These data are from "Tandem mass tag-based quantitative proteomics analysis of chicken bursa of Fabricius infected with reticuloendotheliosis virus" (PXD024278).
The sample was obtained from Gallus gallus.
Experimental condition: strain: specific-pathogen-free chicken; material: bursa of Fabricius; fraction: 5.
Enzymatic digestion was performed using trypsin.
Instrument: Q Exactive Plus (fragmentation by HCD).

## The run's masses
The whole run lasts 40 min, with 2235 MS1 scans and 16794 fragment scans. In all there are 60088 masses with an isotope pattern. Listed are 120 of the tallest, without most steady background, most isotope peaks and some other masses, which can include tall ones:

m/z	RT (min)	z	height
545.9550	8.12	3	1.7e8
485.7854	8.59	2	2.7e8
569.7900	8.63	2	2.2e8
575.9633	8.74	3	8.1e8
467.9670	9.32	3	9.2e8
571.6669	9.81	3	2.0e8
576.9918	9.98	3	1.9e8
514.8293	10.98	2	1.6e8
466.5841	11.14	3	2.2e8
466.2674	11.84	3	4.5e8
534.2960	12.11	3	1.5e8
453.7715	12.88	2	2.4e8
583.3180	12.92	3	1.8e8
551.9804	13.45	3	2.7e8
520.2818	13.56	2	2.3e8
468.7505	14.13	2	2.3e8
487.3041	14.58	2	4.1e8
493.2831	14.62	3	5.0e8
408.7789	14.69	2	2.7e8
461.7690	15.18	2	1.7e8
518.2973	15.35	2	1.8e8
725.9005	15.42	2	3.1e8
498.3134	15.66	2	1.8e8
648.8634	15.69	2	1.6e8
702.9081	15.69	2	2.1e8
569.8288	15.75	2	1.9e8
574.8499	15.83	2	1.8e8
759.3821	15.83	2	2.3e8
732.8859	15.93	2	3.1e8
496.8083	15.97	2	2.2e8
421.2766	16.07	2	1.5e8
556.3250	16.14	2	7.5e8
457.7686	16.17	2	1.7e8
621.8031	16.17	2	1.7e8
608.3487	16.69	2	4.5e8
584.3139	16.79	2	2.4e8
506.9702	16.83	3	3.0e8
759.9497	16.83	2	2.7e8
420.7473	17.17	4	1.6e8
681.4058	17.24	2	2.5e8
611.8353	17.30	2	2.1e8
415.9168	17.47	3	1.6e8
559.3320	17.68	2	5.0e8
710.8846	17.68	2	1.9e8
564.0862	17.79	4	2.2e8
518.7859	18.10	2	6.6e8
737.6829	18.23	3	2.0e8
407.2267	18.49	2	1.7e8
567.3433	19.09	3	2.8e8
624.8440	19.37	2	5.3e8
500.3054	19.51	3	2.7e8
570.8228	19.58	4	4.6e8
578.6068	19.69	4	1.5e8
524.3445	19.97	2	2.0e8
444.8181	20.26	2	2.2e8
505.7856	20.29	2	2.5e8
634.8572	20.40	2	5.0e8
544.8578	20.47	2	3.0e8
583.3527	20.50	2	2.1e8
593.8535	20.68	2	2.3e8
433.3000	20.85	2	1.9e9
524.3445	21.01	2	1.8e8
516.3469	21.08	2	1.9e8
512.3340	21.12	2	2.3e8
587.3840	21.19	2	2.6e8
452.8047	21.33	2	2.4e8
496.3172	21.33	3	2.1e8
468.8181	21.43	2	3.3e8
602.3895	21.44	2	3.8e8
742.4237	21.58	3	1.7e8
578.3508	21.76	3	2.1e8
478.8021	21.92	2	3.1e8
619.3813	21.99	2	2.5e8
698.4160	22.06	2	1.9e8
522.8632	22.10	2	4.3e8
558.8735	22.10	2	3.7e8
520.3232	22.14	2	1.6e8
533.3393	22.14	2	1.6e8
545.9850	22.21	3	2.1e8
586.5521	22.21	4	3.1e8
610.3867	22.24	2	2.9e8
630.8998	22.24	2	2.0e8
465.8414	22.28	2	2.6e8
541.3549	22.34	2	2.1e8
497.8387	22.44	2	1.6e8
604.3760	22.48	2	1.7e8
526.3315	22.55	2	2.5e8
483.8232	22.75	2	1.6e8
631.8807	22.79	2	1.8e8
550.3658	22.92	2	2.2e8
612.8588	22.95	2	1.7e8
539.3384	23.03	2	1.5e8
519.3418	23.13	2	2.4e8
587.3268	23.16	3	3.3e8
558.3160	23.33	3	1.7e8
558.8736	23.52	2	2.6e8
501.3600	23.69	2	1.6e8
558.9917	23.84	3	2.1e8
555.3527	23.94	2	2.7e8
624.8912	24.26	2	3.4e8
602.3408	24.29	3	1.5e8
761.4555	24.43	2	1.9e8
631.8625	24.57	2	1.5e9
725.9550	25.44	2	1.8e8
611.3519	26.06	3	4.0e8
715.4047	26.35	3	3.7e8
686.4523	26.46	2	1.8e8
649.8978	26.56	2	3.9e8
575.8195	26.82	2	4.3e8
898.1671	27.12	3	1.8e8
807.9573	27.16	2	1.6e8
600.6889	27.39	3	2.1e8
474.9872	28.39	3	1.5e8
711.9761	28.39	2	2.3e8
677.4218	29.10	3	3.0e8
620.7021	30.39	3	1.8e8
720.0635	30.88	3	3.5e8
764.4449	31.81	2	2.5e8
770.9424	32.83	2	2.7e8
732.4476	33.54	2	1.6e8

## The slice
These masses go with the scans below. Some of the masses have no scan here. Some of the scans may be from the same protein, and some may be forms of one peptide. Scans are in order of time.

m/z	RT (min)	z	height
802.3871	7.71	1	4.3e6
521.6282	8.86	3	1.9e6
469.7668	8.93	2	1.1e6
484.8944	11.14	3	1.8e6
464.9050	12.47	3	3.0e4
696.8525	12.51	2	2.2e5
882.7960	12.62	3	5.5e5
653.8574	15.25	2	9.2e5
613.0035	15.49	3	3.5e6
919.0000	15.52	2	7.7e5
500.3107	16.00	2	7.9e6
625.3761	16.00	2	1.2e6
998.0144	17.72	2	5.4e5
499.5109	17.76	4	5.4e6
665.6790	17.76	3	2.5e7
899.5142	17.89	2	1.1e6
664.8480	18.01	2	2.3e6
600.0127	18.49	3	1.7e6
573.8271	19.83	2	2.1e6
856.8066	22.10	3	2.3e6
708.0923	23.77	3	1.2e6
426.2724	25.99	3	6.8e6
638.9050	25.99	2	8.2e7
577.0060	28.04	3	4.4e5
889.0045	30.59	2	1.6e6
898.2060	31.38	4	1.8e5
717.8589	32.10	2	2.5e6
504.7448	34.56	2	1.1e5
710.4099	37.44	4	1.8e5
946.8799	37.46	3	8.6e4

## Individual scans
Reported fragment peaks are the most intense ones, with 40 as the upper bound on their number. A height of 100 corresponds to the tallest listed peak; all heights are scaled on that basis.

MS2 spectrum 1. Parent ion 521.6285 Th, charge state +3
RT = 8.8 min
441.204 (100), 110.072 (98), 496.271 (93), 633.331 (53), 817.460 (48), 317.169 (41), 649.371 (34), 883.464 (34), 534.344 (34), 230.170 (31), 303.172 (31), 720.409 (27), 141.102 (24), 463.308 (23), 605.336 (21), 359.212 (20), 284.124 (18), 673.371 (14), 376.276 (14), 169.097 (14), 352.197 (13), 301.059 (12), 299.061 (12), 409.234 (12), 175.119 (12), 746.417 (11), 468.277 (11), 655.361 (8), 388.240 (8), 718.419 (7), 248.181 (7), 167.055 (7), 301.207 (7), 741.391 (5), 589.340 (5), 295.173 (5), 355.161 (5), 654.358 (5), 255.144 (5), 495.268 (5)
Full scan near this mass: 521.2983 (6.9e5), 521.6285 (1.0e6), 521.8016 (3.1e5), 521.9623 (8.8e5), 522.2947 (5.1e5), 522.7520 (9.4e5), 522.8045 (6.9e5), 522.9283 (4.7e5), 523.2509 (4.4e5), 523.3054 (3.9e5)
Plausible peptides: {"[TMT6plex]-EHHIPADASK[TMT6plex]": "high, 99%"}
Protein: protein-histidine N-methyltransferase (METTL18, A0A8V0YH60)
What each peak is:
imm(H)	110.072
b2	496.271
b3	633.331
y6	817.460
b3(2+)	317.169
y4	649.371
y3	534.344
cleaved tag	230.170
y5	720.409
internal PA-CO	141.102
y2	463.308
a3	605.336
b1	359.212
internal PAD	284.124
y1	376.276
internal PA	169.097
y5-NH3(2+)	352.197
y6(2+)	409.234
b4	746.417
a2	468.277
a4	718.419
internal PADA	355.161

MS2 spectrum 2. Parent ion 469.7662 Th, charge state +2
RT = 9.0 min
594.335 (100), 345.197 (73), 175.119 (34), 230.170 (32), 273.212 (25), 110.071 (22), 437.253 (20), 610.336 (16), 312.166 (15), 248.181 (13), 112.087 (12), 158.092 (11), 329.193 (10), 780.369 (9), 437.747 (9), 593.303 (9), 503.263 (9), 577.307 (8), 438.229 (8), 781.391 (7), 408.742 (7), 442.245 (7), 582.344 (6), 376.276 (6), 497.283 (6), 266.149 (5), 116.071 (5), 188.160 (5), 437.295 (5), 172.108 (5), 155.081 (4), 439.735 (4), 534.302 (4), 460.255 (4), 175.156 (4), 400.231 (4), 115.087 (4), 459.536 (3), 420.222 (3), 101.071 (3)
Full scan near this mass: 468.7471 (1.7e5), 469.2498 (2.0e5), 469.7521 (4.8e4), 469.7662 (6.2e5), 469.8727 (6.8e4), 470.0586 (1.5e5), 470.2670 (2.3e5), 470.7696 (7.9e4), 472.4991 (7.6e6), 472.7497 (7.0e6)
Plausible peptides: {"[TMT6plex]-DPPAPGR": "high, 99%"}
Protein: Pleckstrin homology-like domain family B member 1 (PHLDB1, A0A8V1A0Q2)
What each peak is:
y6	594.335
b1	345.197
y1	175.119
cleaved tag	230.170
b4	610.336
y3-NH3	312.166
imm(R-NH3)	112.087
y1-NH3	158.092
y3	329.193
y6-NH3	577.307
b2	442.245
a4	582.344
y5	497.283
internal PPA	266.149
internal PG	155.081
y4	400.231
internal PPAPG	420.222

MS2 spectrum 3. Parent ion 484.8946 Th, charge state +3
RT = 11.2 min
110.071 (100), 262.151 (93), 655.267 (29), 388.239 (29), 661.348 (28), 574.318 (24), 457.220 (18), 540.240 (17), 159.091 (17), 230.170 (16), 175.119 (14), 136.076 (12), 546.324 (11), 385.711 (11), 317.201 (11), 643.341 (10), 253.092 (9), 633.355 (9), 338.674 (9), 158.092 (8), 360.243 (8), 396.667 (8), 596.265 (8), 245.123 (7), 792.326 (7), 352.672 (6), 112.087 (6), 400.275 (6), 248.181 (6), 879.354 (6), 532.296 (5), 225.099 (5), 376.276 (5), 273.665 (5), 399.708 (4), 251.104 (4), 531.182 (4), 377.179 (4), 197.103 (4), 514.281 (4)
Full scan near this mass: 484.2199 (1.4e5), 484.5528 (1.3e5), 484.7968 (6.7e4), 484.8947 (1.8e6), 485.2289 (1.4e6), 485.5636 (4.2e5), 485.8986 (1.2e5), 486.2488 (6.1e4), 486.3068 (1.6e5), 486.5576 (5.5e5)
Plausible peptides: {"[TMT6plex]-SAWSHDYDSR": "high, 99%"}
Protein: RNA-binding protein 7 (RBM7, F1NGK7)
What each peak is:
imm(H)	110.071
y2	262.151
y5	655.267
b2	388.239
b4	661.348
b3	574.318
b6(2+)	457.220
y4	540.240
imm(W)	159.091
cleaved tag	230.170
y1	175.119
imm(Y)	136.076
a3	546.324
b1	317.201
b4-H2O	643.341
internal HD	253.092
a4	633.355
y1-NH3	158.092
a2	360.243
y6(2+)	396.667
b8(2+)	596.265
y2-NH3	245.123
y6	792.326
imm(R-NH3)	112.087
y7	879.354
internal SH	225.099
b5(2+)	399.708
internal HDYD	531.182
y3	377.179
internal SH-CO	197.103

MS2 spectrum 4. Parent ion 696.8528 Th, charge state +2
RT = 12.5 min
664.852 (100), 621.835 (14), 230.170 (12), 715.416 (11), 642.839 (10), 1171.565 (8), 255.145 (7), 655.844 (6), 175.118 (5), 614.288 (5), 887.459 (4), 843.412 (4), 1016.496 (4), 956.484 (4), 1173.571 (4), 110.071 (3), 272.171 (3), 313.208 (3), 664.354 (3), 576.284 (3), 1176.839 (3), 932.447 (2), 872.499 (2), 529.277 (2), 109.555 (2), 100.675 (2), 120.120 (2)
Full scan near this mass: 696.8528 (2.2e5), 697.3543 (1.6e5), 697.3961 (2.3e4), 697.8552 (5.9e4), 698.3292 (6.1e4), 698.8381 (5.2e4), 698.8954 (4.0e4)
Plausible peptides: {"[TMT6plex]-M[Oxidation]EGDTGALTPR": "fairly high, 90%"}
Protein: Pleckstrin homology-like domain family B member 1 (PHLDB1, A0A8V1A0Q2)
What each peak is:
parent-CH4SO(2+)	664.852
cleaved tag	230.170
y7	715.416
y2-NH3	255.145
y1	175.118
y9	887.459
y10	1016.496
b8-CH4SO	956.484
y2	272.171

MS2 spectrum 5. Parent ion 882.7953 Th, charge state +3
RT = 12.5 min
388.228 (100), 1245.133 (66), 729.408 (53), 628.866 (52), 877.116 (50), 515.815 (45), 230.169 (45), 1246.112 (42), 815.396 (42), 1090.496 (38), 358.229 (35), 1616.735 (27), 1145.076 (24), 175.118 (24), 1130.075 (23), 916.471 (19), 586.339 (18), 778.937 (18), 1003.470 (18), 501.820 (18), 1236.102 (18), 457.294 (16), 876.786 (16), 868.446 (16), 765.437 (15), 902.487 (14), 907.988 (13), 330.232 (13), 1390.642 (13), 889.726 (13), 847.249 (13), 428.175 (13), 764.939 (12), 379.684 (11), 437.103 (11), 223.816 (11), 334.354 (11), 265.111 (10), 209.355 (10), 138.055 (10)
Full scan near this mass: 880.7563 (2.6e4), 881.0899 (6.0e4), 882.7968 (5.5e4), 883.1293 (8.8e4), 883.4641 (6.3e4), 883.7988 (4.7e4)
Plausible peptides: {"[TMT6plex]-QVESK[TMT6plex]PESNVSSTPQSN[Deamidated]GGVR": "high, 98%"}
Protein: Rac GTPase-activating protein 1 (RACGAP1, A0A8V0ZZZ3)
What each peak is:
y4	388.228
b9(2+)	729.408
b7(2+)	628.866
parent-NH3(3+)	877.116
b5(2+)	515.815
cleaved tag	230.169
y8	815.396
y11	1090.496
b1	358.229
y16	1616.735
y20(2+)	1145.076
y1	175.118
b17(2+)	1130.075
b13(2+)	916.471
b3	586.339
b10(2+)	778.937
y10	1003.470
b2	457.294
parent-H2O(3+)	876.786
b13-NH3(2+)	907.988
a1	330.232
y14	1390.642
internal PESN	428.175

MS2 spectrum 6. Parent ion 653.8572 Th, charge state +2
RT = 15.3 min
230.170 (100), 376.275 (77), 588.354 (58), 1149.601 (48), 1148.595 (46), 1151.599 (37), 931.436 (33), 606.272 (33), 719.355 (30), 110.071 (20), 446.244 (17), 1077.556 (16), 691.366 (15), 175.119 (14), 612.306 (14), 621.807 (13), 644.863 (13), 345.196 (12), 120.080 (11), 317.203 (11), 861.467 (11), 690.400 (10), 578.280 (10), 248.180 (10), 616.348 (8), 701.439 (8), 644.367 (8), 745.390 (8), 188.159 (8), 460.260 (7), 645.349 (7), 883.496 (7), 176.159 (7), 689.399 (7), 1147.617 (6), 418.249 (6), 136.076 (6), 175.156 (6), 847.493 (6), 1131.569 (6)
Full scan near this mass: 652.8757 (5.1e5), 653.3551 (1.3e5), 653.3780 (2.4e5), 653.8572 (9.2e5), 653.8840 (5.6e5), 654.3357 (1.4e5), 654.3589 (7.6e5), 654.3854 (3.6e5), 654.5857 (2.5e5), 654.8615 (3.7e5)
Plausible peptides: {"[TMT6plex]-SEC[Carbamidomethyl]LPDK[TMT6plex]": "high, 99%"}
Protein: protein-histidine N-methyltransferase (METTL18, A0A8V0YH60)
What each peak is:
cleaved tag	230.170
y1	376.275
y3	588.354
b6	931.436
b3	606.272
b4	719.355
b2	446.244
a4	691.366
b1	317.203
y5	861.467
a3	578.280
y4	701.439
a2	418.249

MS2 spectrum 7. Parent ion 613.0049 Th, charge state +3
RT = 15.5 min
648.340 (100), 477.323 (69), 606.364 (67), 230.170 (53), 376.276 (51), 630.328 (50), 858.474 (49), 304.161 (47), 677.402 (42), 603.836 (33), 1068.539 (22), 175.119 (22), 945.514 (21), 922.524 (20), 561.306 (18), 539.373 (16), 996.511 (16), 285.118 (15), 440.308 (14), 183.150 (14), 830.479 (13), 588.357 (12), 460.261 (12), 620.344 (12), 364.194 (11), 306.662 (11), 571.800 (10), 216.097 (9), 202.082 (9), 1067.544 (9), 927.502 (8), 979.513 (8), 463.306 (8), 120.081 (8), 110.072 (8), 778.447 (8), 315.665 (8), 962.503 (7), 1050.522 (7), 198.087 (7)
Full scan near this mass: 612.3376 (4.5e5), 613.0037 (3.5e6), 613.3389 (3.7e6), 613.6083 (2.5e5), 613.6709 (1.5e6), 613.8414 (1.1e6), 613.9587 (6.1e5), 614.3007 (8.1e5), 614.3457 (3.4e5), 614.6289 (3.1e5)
Plausible peptides: {"[TMT6plex]-TETSPISNTAETK[TMT6plex]": "high, 99%"}
Protein: Lysine-specific demethylase (KDM3B, A0A8V0YN65)
What each peak is:
b4	648.340
y2	477.323
y3	606.364
cleaved tag	230.170
y1	376.276
b4-H2O	630.328
b6	858.474
y4	677.402
b7	945.514
b3	561.306
a6	830.479
y3-H2O	588.357
b2	460.261
a4	620.344
internal NT	216.097
internal SN	202.082
b7-H2O	927.502
y7	979.513
y5	778.447
y7-NH3	962.503
internal NT-H2O	198.087

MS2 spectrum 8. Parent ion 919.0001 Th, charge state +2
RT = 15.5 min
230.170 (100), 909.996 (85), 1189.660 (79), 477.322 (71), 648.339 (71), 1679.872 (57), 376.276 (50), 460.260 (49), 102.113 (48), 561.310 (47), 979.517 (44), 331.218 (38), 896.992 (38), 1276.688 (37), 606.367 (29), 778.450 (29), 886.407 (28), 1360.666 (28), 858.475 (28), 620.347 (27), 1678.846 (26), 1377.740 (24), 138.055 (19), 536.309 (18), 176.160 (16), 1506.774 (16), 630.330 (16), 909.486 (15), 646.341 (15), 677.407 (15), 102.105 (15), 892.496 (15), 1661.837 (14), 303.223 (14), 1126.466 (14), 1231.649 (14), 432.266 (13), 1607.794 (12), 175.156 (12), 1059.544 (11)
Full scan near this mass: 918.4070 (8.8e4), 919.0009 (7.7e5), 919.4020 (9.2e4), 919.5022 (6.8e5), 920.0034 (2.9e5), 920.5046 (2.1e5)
Same neutral mass as scan 7, in a different charge state and at about the same time. The peaks in common include that scan's b4, b6, y1, y2, y3, y4, y5 and y7.
Plausible peptides: {"[TMT6plex]-TETSPISNTAETK[TMT6plex]": "high, 99%"}
Protein: Lysine-specific demethylase (KDM3B, A0A8V0YN65)
What each peak is:
cleaved tag	230.170
parent-H2O(2+)	909.996
y9	1189.660
y2	477.322
b4	648.339
y1	376.276
b2	460.260
b3	561.310
y7	979.517
b1	331.218
y10	1276.688
y3	606.367
y5	778.450
b11	1360.666
b6	858.475
a4	620.347
y11	1377.740
y12	1506.774
b4-H2O	630.330
y4	677.407
y6	892.496
a1	303.223
b10	1231.649
a2	432.266
b8	1059.544

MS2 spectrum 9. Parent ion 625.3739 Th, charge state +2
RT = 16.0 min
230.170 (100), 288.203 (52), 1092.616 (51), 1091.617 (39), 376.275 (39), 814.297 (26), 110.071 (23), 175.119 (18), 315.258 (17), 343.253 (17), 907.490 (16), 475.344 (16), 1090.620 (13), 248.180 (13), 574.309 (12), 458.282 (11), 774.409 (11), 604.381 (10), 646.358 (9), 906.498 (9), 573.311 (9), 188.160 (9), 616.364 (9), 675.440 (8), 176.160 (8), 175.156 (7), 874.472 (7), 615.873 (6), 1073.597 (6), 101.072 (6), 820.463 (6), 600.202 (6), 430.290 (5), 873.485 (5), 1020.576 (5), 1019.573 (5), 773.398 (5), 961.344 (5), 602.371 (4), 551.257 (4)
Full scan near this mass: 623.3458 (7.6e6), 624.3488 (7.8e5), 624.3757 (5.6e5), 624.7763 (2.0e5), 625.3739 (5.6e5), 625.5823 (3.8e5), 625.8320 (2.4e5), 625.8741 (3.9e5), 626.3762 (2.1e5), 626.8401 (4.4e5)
Plausible peptides: {"[TMT6plex]-LSSEEVK[TMT6plex]": "fairly high, 95%"}
Protein: Centromere protein F (CENPF, A0A8V0Z9Z7)
What each peak is:
cleaved tag	230.170
y1	376.275
a1	315.258
b1	343.253
y6	907.490
y2	475.344
y3	604.381
b4	646.358
parent-H2O(2+)	616.364
b6	874.472
y5	820.463
b2	430.290

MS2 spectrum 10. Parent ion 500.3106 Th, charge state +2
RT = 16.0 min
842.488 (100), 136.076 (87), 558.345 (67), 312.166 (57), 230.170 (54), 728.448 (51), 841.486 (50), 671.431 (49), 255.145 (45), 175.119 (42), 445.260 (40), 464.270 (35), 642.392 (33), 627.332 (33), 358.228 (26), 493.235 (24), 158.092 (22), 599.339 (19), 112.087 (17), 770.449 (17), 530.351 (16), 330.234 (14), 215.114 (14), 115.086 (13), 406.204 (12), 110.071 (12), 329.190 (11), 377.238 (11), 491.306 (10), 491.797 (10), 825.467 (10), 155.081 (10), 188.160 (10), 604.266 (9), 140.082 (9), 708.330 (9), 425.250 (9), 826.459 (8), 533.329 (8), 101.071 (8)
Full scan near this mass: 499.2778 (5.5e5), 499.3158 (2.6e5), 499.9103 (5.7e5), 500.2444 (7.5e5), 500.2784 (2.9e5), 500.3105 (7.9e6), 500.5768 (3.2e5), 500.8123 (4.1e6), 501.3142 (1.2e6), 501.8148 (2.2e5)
Plausible peptides: {"[TMT6plex]-QSLLGPR": "high, 99%"}
Protein: Rho/Rac guanine nucleotide exchange factor 2 (ARHGEF2, A0A8V1A3N6)
What each peak is:
b3	558.345
y3-NH3	312.166
cleaved tag	230.170
b5	728.448
b4	671.431
y2-NH3	255.145
y1	175.119
b2	445.260
y6	642.392
b1	358.228
y1-NH3	158.092
imm(R-NH3)	112.087
a3	530.351
a1	330.234
y3	329.190
parent-H2O(2+)	491.306
parent-NH3(2+)	491.797
internal GP	155.081
y4-NH3	425.250
imm(Q)	101.071
Further peaks fit a co-eluting peptide: [TMT6plex]-FSYYSQSGSSR [z=3] - y4 406.204, b2 464.270, y5 493.235, b3 627.332, y7 708.330

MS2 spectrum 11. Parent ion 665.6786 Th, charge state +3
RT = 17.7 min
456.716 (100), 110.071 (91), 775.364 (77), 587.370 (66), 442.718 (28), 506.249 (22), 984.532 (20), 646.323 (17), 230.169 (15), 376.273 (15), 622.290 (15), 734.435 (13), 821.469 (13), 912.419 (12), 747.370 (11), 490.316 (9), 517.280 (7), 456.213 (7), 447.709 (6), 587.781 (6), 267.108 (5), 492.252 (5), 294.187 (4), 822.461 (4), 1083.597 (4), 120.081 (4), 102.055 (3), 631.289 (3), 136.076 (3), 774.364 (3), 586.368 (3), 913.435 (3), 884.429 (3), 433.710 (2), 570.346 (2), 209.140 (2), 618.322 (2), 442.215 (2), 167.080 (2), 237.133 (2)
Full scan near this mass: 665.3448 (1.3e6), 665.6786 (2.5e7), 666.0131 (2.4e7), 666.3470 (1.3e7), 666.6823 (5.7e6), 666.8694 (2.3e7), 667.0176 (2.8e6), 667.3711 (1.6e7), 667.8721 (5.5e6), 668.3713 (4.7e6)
Plausible peptides: {"[TMT6plex]-ASEEEHVYSFPNK[TMT6plex]": "high, 99%"}
Protein: Paxillin (PXN, P49024)
What each peak is:
b6(2+)	456.716
imm(H)	110.071
b5	775.364
y3	587.370
b7(2+)	506.249
y6	984.532
b4	646.323
cleaved tag	230.169
y1	376.273
b9-H2O(2+)	622.290
y4	734.435
y5	821.469
b6	912.419
a5	747.370
y2	490.316
b3	517.280
b6-H2O(2+)	447.709
b8(2+)	587.781
internal EH	267.108
y3(2+)	294.187
y7	1083.597
imm(F)	120.081
imm(E)	102.055
b9(2+)	631.289
imm(Y)	136.076
a6	884.429
y3-NH3	570.346
internal HV-CO	209.140
internal HV	237.133

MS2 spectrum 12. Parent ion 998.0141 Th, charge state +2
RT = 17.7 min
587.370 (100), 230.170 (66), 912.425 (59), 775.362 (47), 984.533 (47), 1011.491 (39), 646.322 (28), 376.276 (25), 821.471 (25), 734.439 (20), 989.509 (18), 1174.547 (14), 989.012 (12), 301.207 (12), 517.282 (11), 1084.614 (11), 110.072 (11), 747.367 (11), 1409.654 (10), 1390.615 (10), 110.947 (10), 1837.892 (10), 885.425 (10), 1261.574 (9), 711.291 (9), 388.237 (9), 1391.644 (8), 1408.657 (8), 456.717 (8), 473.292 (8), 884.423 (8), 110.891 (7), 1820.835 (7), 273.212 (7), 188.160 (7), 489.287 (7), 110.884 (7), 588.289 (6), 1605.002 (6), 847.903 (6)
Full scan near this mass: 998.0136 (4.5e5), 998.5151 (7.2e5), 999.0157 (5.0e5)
The same neutral mass as scan 11, in a different charge state and at about the same time. The peaks in common include that scan's b5, b6, b6(2+), y1, y3, y4, y5 and y6.
Plausible peptides: {"[TMT6plex]-ASEEEHVYSFPNK[TMT6plex]": "high, 99%"}
Protein: Paxillin (PXN, P49024)
What each peak is:
y3	587.370
cleaved tag	230.170
b6	912.425
b5	775.362
y6	984.533
b7	1011.491
b4	646.322
y1	376.276
y5	821.471
y4	734.439
parent-NH3(2+)	989.509
b8	1174.547
parent-H2O(2+)	989.012
b1	301.207
b3	517.282
imm(H)	110.072
a5	747.367
b10 iso1	1409.654
b9	1261.574
b2	388.237
b10	1408.657
b6(2+)	456.717
y2-NH3	473.292
a6	884.423
a1	273.212
a3	489.287
y12(2+)	847.903

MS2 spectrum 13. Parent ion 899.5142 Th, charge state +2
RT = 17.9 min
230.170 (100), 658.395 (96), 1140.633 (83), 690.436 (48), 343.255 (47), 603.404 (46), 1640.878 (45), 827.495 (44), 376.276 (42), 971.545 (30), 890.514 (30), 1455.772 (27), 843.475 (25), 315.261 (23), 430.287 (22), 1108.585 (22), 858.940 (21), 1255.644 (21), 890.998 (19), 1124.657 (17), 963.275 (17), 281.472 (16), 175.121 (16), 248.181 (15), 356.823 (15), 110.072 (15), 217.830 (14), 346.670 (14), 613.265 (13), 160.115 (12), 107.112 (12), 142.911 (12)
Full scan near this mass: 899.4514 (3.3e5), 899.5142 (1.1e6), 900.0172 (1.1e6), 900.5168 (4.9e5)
Plausible peptides: {"[TMT6plex]-LSIDGQQHSGGLK[TMT6plex]": "high, 99%"}
Protein: Fibrinogen gamma chain (O93568)
What each peak is:
cleaved tag	230.170
b4	658.395
y9	1140.633
y5	690.436
b1	343.255
y4	603.404
y6	827.495
y1	376.276
b7	971.545
parent-H2O(2+)	890.514
y12	1455.772
b6	843.475
a1	315.261
b2	430.287
b8	1108.585
parent-NH3(2+)	890.998
imm(H)	110.072

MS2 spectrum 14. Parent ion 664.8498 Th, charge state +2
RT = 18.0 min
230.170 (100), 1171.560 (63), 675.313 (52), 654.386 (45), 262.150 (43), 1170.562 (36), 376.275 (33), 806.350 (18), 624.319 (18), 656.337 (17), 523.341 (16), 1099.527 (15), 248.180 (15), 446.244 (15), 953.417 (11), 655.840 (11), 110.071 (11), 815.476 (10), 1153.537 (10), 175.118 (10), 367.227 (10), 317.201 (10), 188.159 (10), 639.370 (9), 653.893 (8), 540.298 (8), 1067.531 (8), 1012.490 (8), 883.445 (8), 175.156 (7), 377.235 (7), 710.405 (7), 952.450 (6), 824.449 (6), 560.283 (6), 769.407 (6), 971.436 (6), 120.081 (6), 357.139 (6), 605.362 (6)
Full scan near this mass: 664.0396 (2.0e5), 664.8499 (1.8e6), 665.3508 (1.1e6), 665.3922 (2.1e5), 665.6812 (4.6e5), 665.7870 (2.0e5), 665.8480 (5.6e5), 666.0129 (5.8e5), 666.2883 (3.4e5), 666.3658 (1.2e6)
Plausible peptides: {"[TMT6plex]-SENDMFK[TMT6plex]": "high, 99%"}
Protein: Rab GTPase-binding effector protein 1 (RABEP1, A0A8V1AMT9)
What each peak is:
cleaved tag	230.170
b4	675.313
y3	654.386
y1	376.275
b5	806.350
parent-NH3(2+)	656.337
y2	523.341
b2	446.244
b6	953.417
parent-H2O(2+)	655.840
b1	317.201
y6	1012.490
y5	883.445
b3	560.283
y4	769.407
imm(F)	120.081

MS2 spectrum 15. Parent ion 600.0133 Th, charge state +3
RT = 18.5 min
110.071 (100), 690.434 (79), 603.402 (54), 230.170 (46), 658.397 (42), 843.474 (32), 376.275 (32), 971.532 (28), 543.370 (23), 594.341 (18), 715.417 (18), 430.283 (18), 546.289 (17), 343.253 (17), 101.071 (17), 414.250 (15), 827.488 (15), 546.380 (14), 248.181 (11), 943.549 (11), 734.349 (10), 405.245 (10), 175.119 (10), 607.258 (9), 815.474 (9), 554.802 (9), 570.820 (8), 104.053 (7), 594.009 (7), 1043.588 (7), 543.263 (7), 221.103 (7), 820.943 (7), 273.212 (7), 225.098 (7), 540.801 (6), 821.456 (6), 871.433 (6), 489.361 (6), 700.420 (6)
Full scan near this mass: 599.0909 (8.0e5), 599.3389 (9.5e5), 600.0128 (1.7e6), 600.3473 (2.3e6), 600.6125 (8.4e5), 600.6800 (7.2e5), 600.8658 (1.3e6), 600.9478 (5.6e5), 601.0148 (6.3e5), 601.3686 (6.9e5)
The same neutral mass as scan 13, at another charge. The peaks in common include scan 13's b2, b4, b6, b7, y1, y4, y5 and y6.
Plausible peptides: {"[TMT6plex]-LSIDGQQHSGGLK[TMT6plex]": "high, 99%"}
Protein: Fibrinogen gamma chain (O93568)
What each peak is:
imm(H)	110.071
y5	690.434
y4	603.402
cleaved tag	230.170
b4	658.397
b6	843.474
y1	376.275
b7	971.532
b3	543.370
parent-NH3(3+)	594.341
b5	715.417
b2	430.283
b8-NH3(2+)	546.289
b1	343.253
imm(Q)	101.071
y6(2+)	414.250
y6	827.488
y3	546.380
y6-H2O(2+)	405.245
b8(2+)	554.802
y9(2+)	570.820
parent-H2O(3+)	594.009
internal HS	225.098
y2	489.361

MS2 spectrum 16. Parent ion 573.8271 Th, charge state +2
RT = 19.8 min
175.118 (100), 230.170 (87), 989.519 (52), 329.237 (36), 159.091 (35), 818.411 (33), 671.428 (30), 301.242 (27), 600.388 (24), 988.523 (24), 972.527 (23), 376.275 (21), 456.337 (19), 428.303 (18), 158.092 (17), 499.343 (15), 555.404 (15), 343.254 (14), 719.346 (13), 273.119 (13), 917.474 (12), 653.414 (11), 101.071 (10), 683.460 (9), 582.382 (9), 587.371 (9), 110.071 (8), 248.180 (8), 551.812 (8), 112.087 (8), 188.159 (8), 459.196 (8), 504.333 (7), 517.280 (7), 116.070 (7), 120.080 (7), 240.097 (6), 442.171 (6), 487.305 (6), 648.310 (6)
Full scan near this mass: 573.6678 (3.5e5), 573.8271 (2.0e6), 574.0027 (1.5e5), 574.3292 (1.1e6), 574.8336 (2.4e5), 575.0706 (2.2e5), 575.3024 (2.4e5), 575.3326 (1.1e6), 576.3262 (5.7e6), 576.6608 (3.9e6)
Plausible peptides: {"[TMT6plex]-VVATAWDR": "high, 99%"}
Protein: CMP/dCMP-type deaminase domain-containing protein (A0A8V0XBB3)
What each peak is:
y1	175.118
cleaved tag	230.170
b1	329.237
imm(W)	159.091
y7	818.411
b5	671.428
a1	301.242
b4	600.388
b7	972.527
b2	428.303
y1-NH3	158.092
b3	499.343
y6	719.346
y2-NH3	273.119
b5-H2O	653.414
b4-H2O	582.382
imm(R-NH3)	112.087
y3-NH3	459.196
y5	648.310

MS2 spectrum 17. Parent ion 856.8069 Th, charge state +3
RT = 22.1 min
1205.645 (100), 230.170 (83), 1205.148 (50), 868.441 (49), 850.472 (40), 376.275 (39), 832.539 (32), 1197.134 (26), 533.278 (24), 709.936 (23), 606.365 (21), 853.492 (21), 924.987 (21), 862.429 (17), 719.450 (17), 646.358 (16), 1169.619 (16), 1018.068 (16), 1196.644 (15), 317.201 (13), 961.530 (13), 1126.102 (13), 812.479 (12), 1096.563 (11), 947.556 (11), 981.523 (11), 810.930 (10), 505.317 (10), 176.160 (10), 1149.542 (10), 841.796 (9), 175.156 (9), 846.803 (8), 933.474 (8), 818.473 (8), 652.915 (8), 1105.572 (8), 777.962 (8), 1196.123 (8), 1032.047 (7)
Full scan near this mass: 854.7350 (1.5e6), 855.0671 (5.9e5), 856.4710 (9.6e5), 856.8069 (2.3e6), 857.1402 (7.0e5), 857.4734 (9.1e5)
Plausible peptides: {"[TMT6plex]-SSELSEASENK[TMT6plex]DLLTEK[TMT6plex] picked at isotope +1": "high, 99%"}
Protein: HAUS augmin like complex subunit 6 (HAUS6, Q5ZKS3)
What each peak is:
cleaved tag	230.170
b12(2+)	868.441
parent-H2O(3+)	850.472
y1	376.275
y5	832.539
b3	533.278
y8(2+)	709.936
y3	606.365
y11(2+)	853.492
b13(2+)	924.987
b6	862.429
y4	719.450
b4	646.358
y14(2+)	1018.068
b1	317.201
y13(2+)	961.530
y16(2+)	1126.102
b16(2+)	1096.563
y6	947.556
b14(2+)	981.523
b11(2+)	810.930
y2	505.317
b9	1149.542
b7	933.474
y7(2+)	652.915
b15(2+)	1032.047

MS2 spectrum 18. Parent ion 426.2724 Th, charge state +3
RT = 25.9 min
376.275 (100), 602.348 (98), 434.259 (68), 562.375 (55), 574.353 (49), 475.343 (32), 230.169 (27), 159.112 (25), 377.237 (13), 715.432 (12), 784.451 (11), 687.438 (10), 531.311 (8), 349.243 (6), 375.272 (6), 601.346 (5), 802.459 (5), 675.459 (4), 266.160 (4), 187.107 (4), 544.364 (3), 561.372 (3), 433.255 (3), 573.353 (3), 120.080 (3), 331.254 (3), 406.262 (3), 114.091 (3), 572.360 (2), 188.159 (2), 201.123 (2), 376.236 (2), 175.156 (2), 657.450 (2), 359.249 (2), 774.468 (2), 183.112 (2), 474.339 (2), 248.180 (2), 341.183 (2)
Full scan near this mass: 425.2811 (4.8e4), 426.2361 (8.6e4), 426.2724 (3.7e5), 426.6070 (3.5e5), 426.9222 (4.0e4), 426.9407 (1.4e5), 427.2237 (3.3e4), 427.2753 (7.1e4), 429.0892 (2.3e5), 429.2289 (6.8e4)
Plausible peptides: {"[TMT6plex]-FGPALSVK[TMT6plex]": "high, 99%"}
Protein: Polyadenylate-binding protein (PABPC1, A0A8V0YD15)
What each peak is:
y1	376.275
b4	602.348
b2	434.259
y3	562.375
a4	574.353
y2	475.343
cleaved tag	230.169
internal SV-CO	159.112
b1	377.237
b5	715.432
b6-H2O	784.451
a5	687.438
b3	531.311
a1	349.243
b6	802.459
y4	675.459
internal SV	187.107
y3-H2O	544.364
imm(F)	120.080
a2	406.262
internal LS	201.123
y4-H2O	657.450
y1-NH3	359.249
a6	774.468
internal LS-H2O	183.112

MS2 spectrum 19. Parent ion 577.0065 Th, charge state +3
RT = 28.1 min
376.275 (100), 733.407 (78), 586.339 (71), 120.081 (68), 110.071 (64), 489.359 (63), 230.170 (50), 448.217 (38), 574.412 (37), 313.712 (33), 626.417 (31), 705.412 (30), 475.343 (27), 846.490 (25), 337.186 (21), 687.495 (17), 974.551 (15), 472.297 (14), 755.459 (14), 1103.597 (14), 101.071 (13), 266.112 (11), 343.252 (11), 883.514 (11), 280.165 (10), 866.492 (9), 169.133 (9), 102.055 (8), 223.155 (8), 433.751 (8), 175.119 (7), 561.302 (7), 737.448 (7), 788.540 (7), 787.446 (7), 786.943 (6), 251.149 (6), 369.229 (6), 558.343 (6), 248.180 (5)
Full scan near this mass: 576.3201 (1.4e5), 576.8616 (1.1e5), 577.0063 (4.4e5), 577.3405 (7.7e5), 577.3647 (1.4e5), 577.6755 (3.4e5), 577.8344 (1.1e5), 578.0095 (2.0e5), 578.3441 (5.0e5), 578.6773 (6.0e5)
Plausible peptides: {"[TMT6plex]-LENFIQEHLK[TMT6plex]": "high, 99%"}
Protein: Tetraspanin (CD151, A0A8V0ZKN6)
What each peak is:
y1	376.275
b4	733.407
b3	586.339
imm(F)	120.081
imm(H)	110.071
y2	489.359
cleaved tag	230.170
y3(2+)	313.712
y3	626.417
a4	705.412
b5	846.490
b6	974.551
b2	472.297
y4	755.459
b7	1103.597
imm(Q)	101.071
b1	343.252
y5	883.514
y5-NH3	866.492
imm(E)	102.055
internal HL-CO	223.155
y5-NH3(2+)	433.751
y4-H2O	737.448
internal HL	251.149
y4-H2O(2+)	369.229
a3	558.343

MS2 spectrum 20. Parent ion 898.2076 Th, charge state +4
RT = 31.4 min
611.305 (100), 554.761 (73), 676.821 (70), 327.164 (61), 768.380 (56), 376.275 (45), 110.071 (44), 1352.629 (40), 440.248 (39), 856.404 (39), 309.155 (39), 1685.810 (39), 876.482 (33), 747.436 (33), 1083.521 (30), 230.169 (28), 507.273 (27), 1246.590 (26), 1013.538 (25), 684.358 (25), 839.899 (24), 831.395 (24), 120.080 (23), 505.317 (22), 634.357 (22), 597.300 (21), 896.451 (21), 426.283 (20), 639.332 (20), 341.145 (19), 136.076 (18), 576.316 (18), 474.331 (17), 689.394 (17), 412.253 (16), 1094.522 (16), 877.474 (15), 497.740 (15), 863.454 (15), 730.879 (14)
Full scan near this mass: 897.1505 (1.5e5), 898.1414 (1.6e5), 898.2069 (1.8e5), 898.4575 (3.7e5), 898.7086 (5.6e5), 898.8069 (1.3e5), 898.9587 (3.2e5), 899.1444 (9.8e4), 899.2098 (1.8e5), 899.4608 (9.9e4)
Plausible peptides: {"[TMT6plex]-GQSHEPENLMPTQIIPGTALYNIGDMVHAAR": "fairly high, 90%"}
Protein: Lysine-specific demethylase (KDM3B, A0A8V0YN65)
What each peak is:
b9(2+)	611.305
b8(2+)	554.761
b10(2+)	676.821
internal PTQ	327.164
b5	768.380
imm(H)	110.071
b10	1352.629
internal PTQI	440.248
y8	856.404
internal PTQ-H2O	309.155
y16	1685.810
y10	1083.521
cleaved tag	230.169
y11	1246.590
y6	684.358
b13(2+)	839.899
b13-NH3(2+)	831.395
b14(2+)	896.451
b4	639.332
internal PEN	341.145
imm(Y)	136.076
b7(2+)	497.740

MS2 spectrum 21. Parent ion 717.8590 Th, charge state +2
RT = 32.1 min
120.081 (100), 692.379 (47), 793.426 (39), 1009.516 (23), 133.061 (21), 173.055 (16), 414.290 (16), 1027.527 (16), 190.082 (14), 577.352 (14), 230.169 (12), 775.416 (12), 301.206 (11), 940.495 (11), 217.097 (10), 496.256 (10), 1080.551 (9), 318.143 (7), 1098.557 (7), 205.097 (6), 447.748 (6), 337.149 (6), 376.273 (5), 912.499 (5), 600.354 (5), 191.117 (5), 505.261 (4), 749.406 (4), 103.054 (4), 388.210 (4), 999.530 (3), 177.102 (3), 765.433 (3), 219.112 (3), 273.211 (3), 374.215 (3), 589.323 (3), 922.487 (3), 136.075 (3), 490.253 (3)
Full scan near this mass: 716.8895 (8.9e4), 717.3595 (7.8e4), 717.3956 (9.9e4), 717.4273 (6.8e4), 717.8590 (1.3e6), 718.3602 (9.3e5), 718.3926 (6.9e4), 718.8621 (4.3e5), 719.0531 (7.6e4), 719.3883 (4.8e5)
Plausible peptides: {"[TMT6plex]-ALYDTFSAFGN": "high, 99%"}
Protein: Polyadenylate-binding protein (PABPC1, A0A8V0YD15)
What each peak is:
imm(F)	120.081
b4	692.379
b5	793.426
b7-H2O	1009.516
y1	133.061
y2-NH3	173.055
b2	414.290
b7	1027.527
y2	190.082
b3	577.352
cleaved tag	230.169
b5-H2O	775.416
b1	301.206
b6	940.495
b8-H2O	1080.551
b8	1098.557
internal FG	205.097
y3	337.149
a6	912.499
internal AF-CO	191.117
a7	999.530
internal FG-CO	177.102
a5	765.433
internal AF	219.112
a1	273.211
b6-H2O	922.487
imm(Y)	136.075

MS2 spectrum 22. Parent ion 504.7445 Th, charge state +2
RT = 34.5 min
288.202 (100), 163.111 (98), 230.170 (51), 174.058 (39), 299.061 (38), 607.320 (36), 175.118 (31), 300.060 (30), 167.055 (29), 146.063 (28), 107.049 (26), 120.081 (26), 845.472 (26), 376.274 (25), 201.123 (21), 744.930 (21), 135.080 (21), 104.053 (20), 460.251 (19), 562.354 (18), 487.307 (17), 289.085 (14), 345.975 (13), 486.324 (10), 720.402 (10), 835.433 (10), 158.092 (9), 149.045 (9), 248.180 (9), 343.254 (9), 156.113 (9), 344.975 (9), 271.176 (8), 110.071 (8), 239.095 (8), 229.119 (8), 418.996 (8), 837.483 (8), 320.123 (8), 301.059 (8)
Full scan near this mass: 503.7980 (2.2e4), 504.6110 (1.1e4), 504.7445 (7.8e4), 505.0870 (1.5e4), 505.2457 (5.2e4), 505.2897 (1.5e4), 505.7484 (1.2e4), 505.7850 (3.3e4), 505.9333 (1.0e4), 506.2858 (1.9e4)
Plausible peptides: {"[Acetyl]-MDLFGDLR": "high, 99%"}
Protein: Signal peptidase complex catalytic subunit SEC11 (SEC11C, A0A8V0YDP0)
What each peak is:
y2	288.202
b1	174.058
y5	607.320
y1	175.118
a1	146.063
imm(F)	120.081
imm(M)	104.053
y4	460.251
b2	289.085
y6	720.402
y7	835.433
y1-NH3	158.092
y2-NH3	271.176
internal FGD	320.123

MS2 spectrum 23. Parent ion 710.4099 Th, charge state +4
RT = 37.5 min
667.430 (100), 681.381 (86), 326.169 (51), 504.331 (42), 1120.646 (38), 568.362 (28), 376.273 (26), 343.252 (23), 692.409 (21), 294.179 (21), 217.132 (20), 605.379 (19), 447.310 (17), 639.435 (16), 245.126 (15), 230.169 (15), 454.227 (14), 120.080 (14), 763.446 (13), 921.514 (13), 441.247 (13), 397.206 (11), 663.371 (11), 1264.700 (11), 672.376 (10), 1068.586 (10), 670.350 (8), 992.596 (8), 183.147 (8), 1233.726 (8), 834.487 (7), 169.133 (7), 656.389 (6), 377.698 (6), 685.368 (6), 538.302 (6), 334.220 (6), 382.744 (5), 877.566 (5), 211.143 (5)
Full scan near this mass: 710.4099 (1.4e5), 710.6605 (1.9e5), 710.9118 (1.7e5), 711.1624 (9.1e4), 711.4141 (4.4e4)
Plausible peptides: {"[TMT6plex]-LPQVPLDAGIPFPPVFSAASTGAK[TMT6plex]": "high, 99%"}
Protein: Lysine-specific demethylase (KDM3B, A0A8V0YN65)
What each peak is:
b4	667.430
y12(2+)	681.381
internal PLD	326.169
y3	504.331
b9	1120.646
b3	568.362
y1	376.273
b1	343.252
y5	692.409
internal PPV	294.179
internal PF-CO	217.132
y4	605.379
y2	447.310
a4	639.435
internal PF	245.126
cleaved tag	230.169
internal PLDAG	454.227
imm(F)	120.080
y6	763.446
y8	921.514
internal FPPV	441.247
internal PLDA	397.206
y11	1264.700
y12-H2O(2+)	672.376
y9	1068.586
b7	992.596
internal PL-CO	183.147
b10	1233.726
y7	834.487
internal PFPPVF	685.368
internal PFPPV	538.302
b6	877.566
internal PL	211.143

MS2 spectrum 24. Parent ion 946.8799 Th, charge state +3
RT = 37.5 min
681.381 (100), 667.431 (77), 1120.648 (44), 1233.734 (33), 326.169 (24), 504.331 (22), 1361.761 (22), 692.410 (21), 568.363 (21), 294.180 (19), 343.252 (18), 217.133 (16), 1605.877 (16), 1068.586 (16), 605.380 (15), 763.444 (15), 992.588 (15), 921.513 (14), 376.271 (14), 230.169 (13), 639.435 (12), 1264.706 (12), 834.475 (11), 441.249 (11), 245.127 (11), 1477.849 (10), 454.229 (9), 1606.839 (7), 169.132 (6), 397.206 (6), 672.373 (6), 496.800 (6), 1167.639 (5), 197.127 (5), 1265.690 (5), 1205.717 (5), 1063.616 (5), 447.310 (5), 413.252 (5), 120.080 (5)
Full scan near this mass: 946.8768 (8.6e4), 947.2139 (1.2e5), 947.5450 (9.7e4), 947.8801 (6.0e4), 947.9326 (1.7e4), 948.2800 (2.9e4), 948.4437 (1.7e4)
The same neutral mass as scan 23, in a different charge state and at about the same time. Recurring here: that scan's y4, y5, y6, y7, y8, y9, y11 and y12(2+).
Plausible peptides: {"[TMT6plex]-LPQVPLDAGIPFPPVFSAASTGAK[TMT6plex]": "high, 99%"}
Protein: Lysine-specific demethylase (KDM3B, A0A8V0YN65)
What each peak is:
y12(2+)	681.381
b4	667.431
b9	1120.648
b10	1233.734
internal PLD	326.169
y3	504.331
y12	1361.761
y5	692.410
b3	568.363
internal PPV	294.180
b1	343.252
internal PF-CO	217.133
y14	1605.877
y9	1068.586
y4	605.380
y6	763.444
b7	992.588
y8	921.513
y1	376.271
cleaved tag	230.169
a4	639.435
y11	1264.706
y7	834.475
internal FPPV	441.249
internal PF	245.127
b12	1477.849
internal PLDAG	454.229
internal VP-CO	169.132
internal PLDA	397.206
y12-H2O(2+)	672.373
y10	1167.639
internal VP	197.127
b8	1063.616
y2	447.310
imm(F)	120.080

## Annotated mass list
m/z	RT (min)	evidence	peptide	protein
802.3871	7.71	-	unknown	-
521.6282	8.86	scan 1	[TMT6plex]-EHHIPADASK[TMT6plex]	METTL18
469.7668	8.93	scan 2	[TMT6plex]-DPPAPGR	PHLDB1
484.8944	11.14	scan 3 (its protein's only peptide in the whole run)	[TMT6plex]-SAWSHDYDSR	RBM7 (rests on one peptide)
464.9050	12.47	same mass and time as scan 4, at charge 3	[TMT6plex]-M[Oxidation]EGDTGALTPR	PHLDB1
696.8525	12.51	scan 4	[TMT6plex]-M[Oxidation]EGDTGALTPR	PHLDB1
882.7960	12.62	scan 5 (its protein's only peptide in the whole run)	[TMT6plex]-QVESK[TMT6plex]PESNVSSTPQSN[Deamidated]GGVR	RACGAP1 (rests on one peptide)
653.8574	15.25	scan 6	[TMT6plex]-SEC[Carbamidomethyl]LPDK[TMT6plex]	METTL18
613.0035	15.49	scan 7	[TMT6plex]-TETSPISNTAETK[TMT6plex]	KDM3B
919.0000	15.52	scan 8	[TMT6plex]-TETSPISNTAETK[TMT6plex]	KDM3B
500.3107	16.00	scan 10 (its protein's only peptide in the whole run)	[TMT6plex]-QSLLGPR	ARHGEF2 (rests on one peptide)
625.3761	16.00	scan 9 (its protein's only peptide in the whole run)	[TMT6plex]-LSSEEVK[TMT6plex]	CENPF (rests on one peptide)
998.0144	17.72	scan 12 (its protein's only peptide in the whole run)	[TMT6plex]-ASEEEHVYSFPNK[TMT6plex]	PXN (rests on one peptide)
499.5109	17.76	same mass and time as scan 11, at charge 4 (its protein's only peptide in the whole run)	[TMT6plex]-ASEEEHVYSFPNK[TMT6plex]	PXN (rests on one peptide)
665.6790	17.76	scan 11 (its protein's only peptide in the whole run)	[TMT6plex]-ASEEEHVYSFPNK[TMT6plex]	PXN (rests on one peptide)
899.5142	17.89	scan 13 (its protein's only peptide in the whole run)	[TMT6plex]-LSIDGQQHSGGLK[TMT6plex]	Fibrinogen gamma chain (O93568) (rests on one peptide)
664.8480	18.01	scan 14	[TMT6plex]-SENDMFK[TMT6plex]	RABEP1
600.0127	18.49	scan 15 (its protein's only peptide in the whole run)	[TMT6plex]-LSIDGQQHSGGLK[TMT6plex]	Fibrinogen gamma chain (O93568) (rests on one peptide)
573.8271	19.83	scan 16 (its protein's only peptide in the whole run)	[TMT6plex]-VVATAWDR	CMP/dCMP-type deaminase domain-containing protein (A0A8V0XBB3) (rests on one peptide)
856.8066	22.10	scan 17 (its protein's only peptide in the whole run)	[TMT6plex]-SSELSEASENK[TMT6plex]DLLTEK[TMT6plex] picked at isotope +1	HAUS6 (rests on one peptide)
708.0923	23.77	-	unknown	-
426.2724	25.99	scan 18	[TMT6plex]-FGPALSVK[TMT6plex]	PABPC1
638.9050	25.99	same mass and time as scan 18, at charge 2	[TMT6plex]-FGPALSVK[TMT6plex]	PABPC1
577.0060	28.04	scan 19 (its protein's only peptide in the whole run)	[TMT6plex]-LENFIQEHLK[TMT6plex]	CD151 (rests on one peptide)
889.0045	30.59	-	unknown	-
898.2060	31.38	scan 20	[TMT6plex]-GQSHEPENLMPTQIIPGTALYNIGDMVHAAR	KDM3B
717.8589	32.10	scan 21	[TMT6plex]-ALYDTFSAFGN	PABPC1
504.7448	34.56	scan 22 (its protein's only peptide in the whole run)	[Acetyl]-MDLFGDLR	SEC11C (rests on one peptide)
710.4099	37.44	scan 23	[TMT6plex]-LPQVPLDAGIPFPPVFSAASTGAK[TMT6plex]	KDM3B
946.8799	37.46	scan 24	[TMT6plex]-LPQVPLDAGIPFPPVFSAASTGAK[TMT6plex]	KDM3B

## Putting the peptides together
- Scans 1 and 6: 2 peptides of protein-histidine N-methyltransferase (METTL18, A0A8V0YH60). These scans cover residues 49-58 and 207-213 of its 326 residues.
- Scans 2 and 4: 2 peptides of Pleckstrin homology-like domain family B member 1 (PHLDB1, A0A8V1A0Q2). These scans cover residues 531-537 and 1111-1121 of its 1503 residues.
- Scans 7, 8, 20, 23 and 24: 3 peptides of Lysine-specific demethylase (KDM3B, A0A8V0YN65). These scans cover residues 1098-1128, 1208-1220 and 1317-1340 of its 1774 residues.
- Scans 18 and 21: 2 peptides of Polyadenylate-binding protein (PABPC1, A0A8V0YD15). These scans cover residues 114-124 and 214-221 of its 675 residues.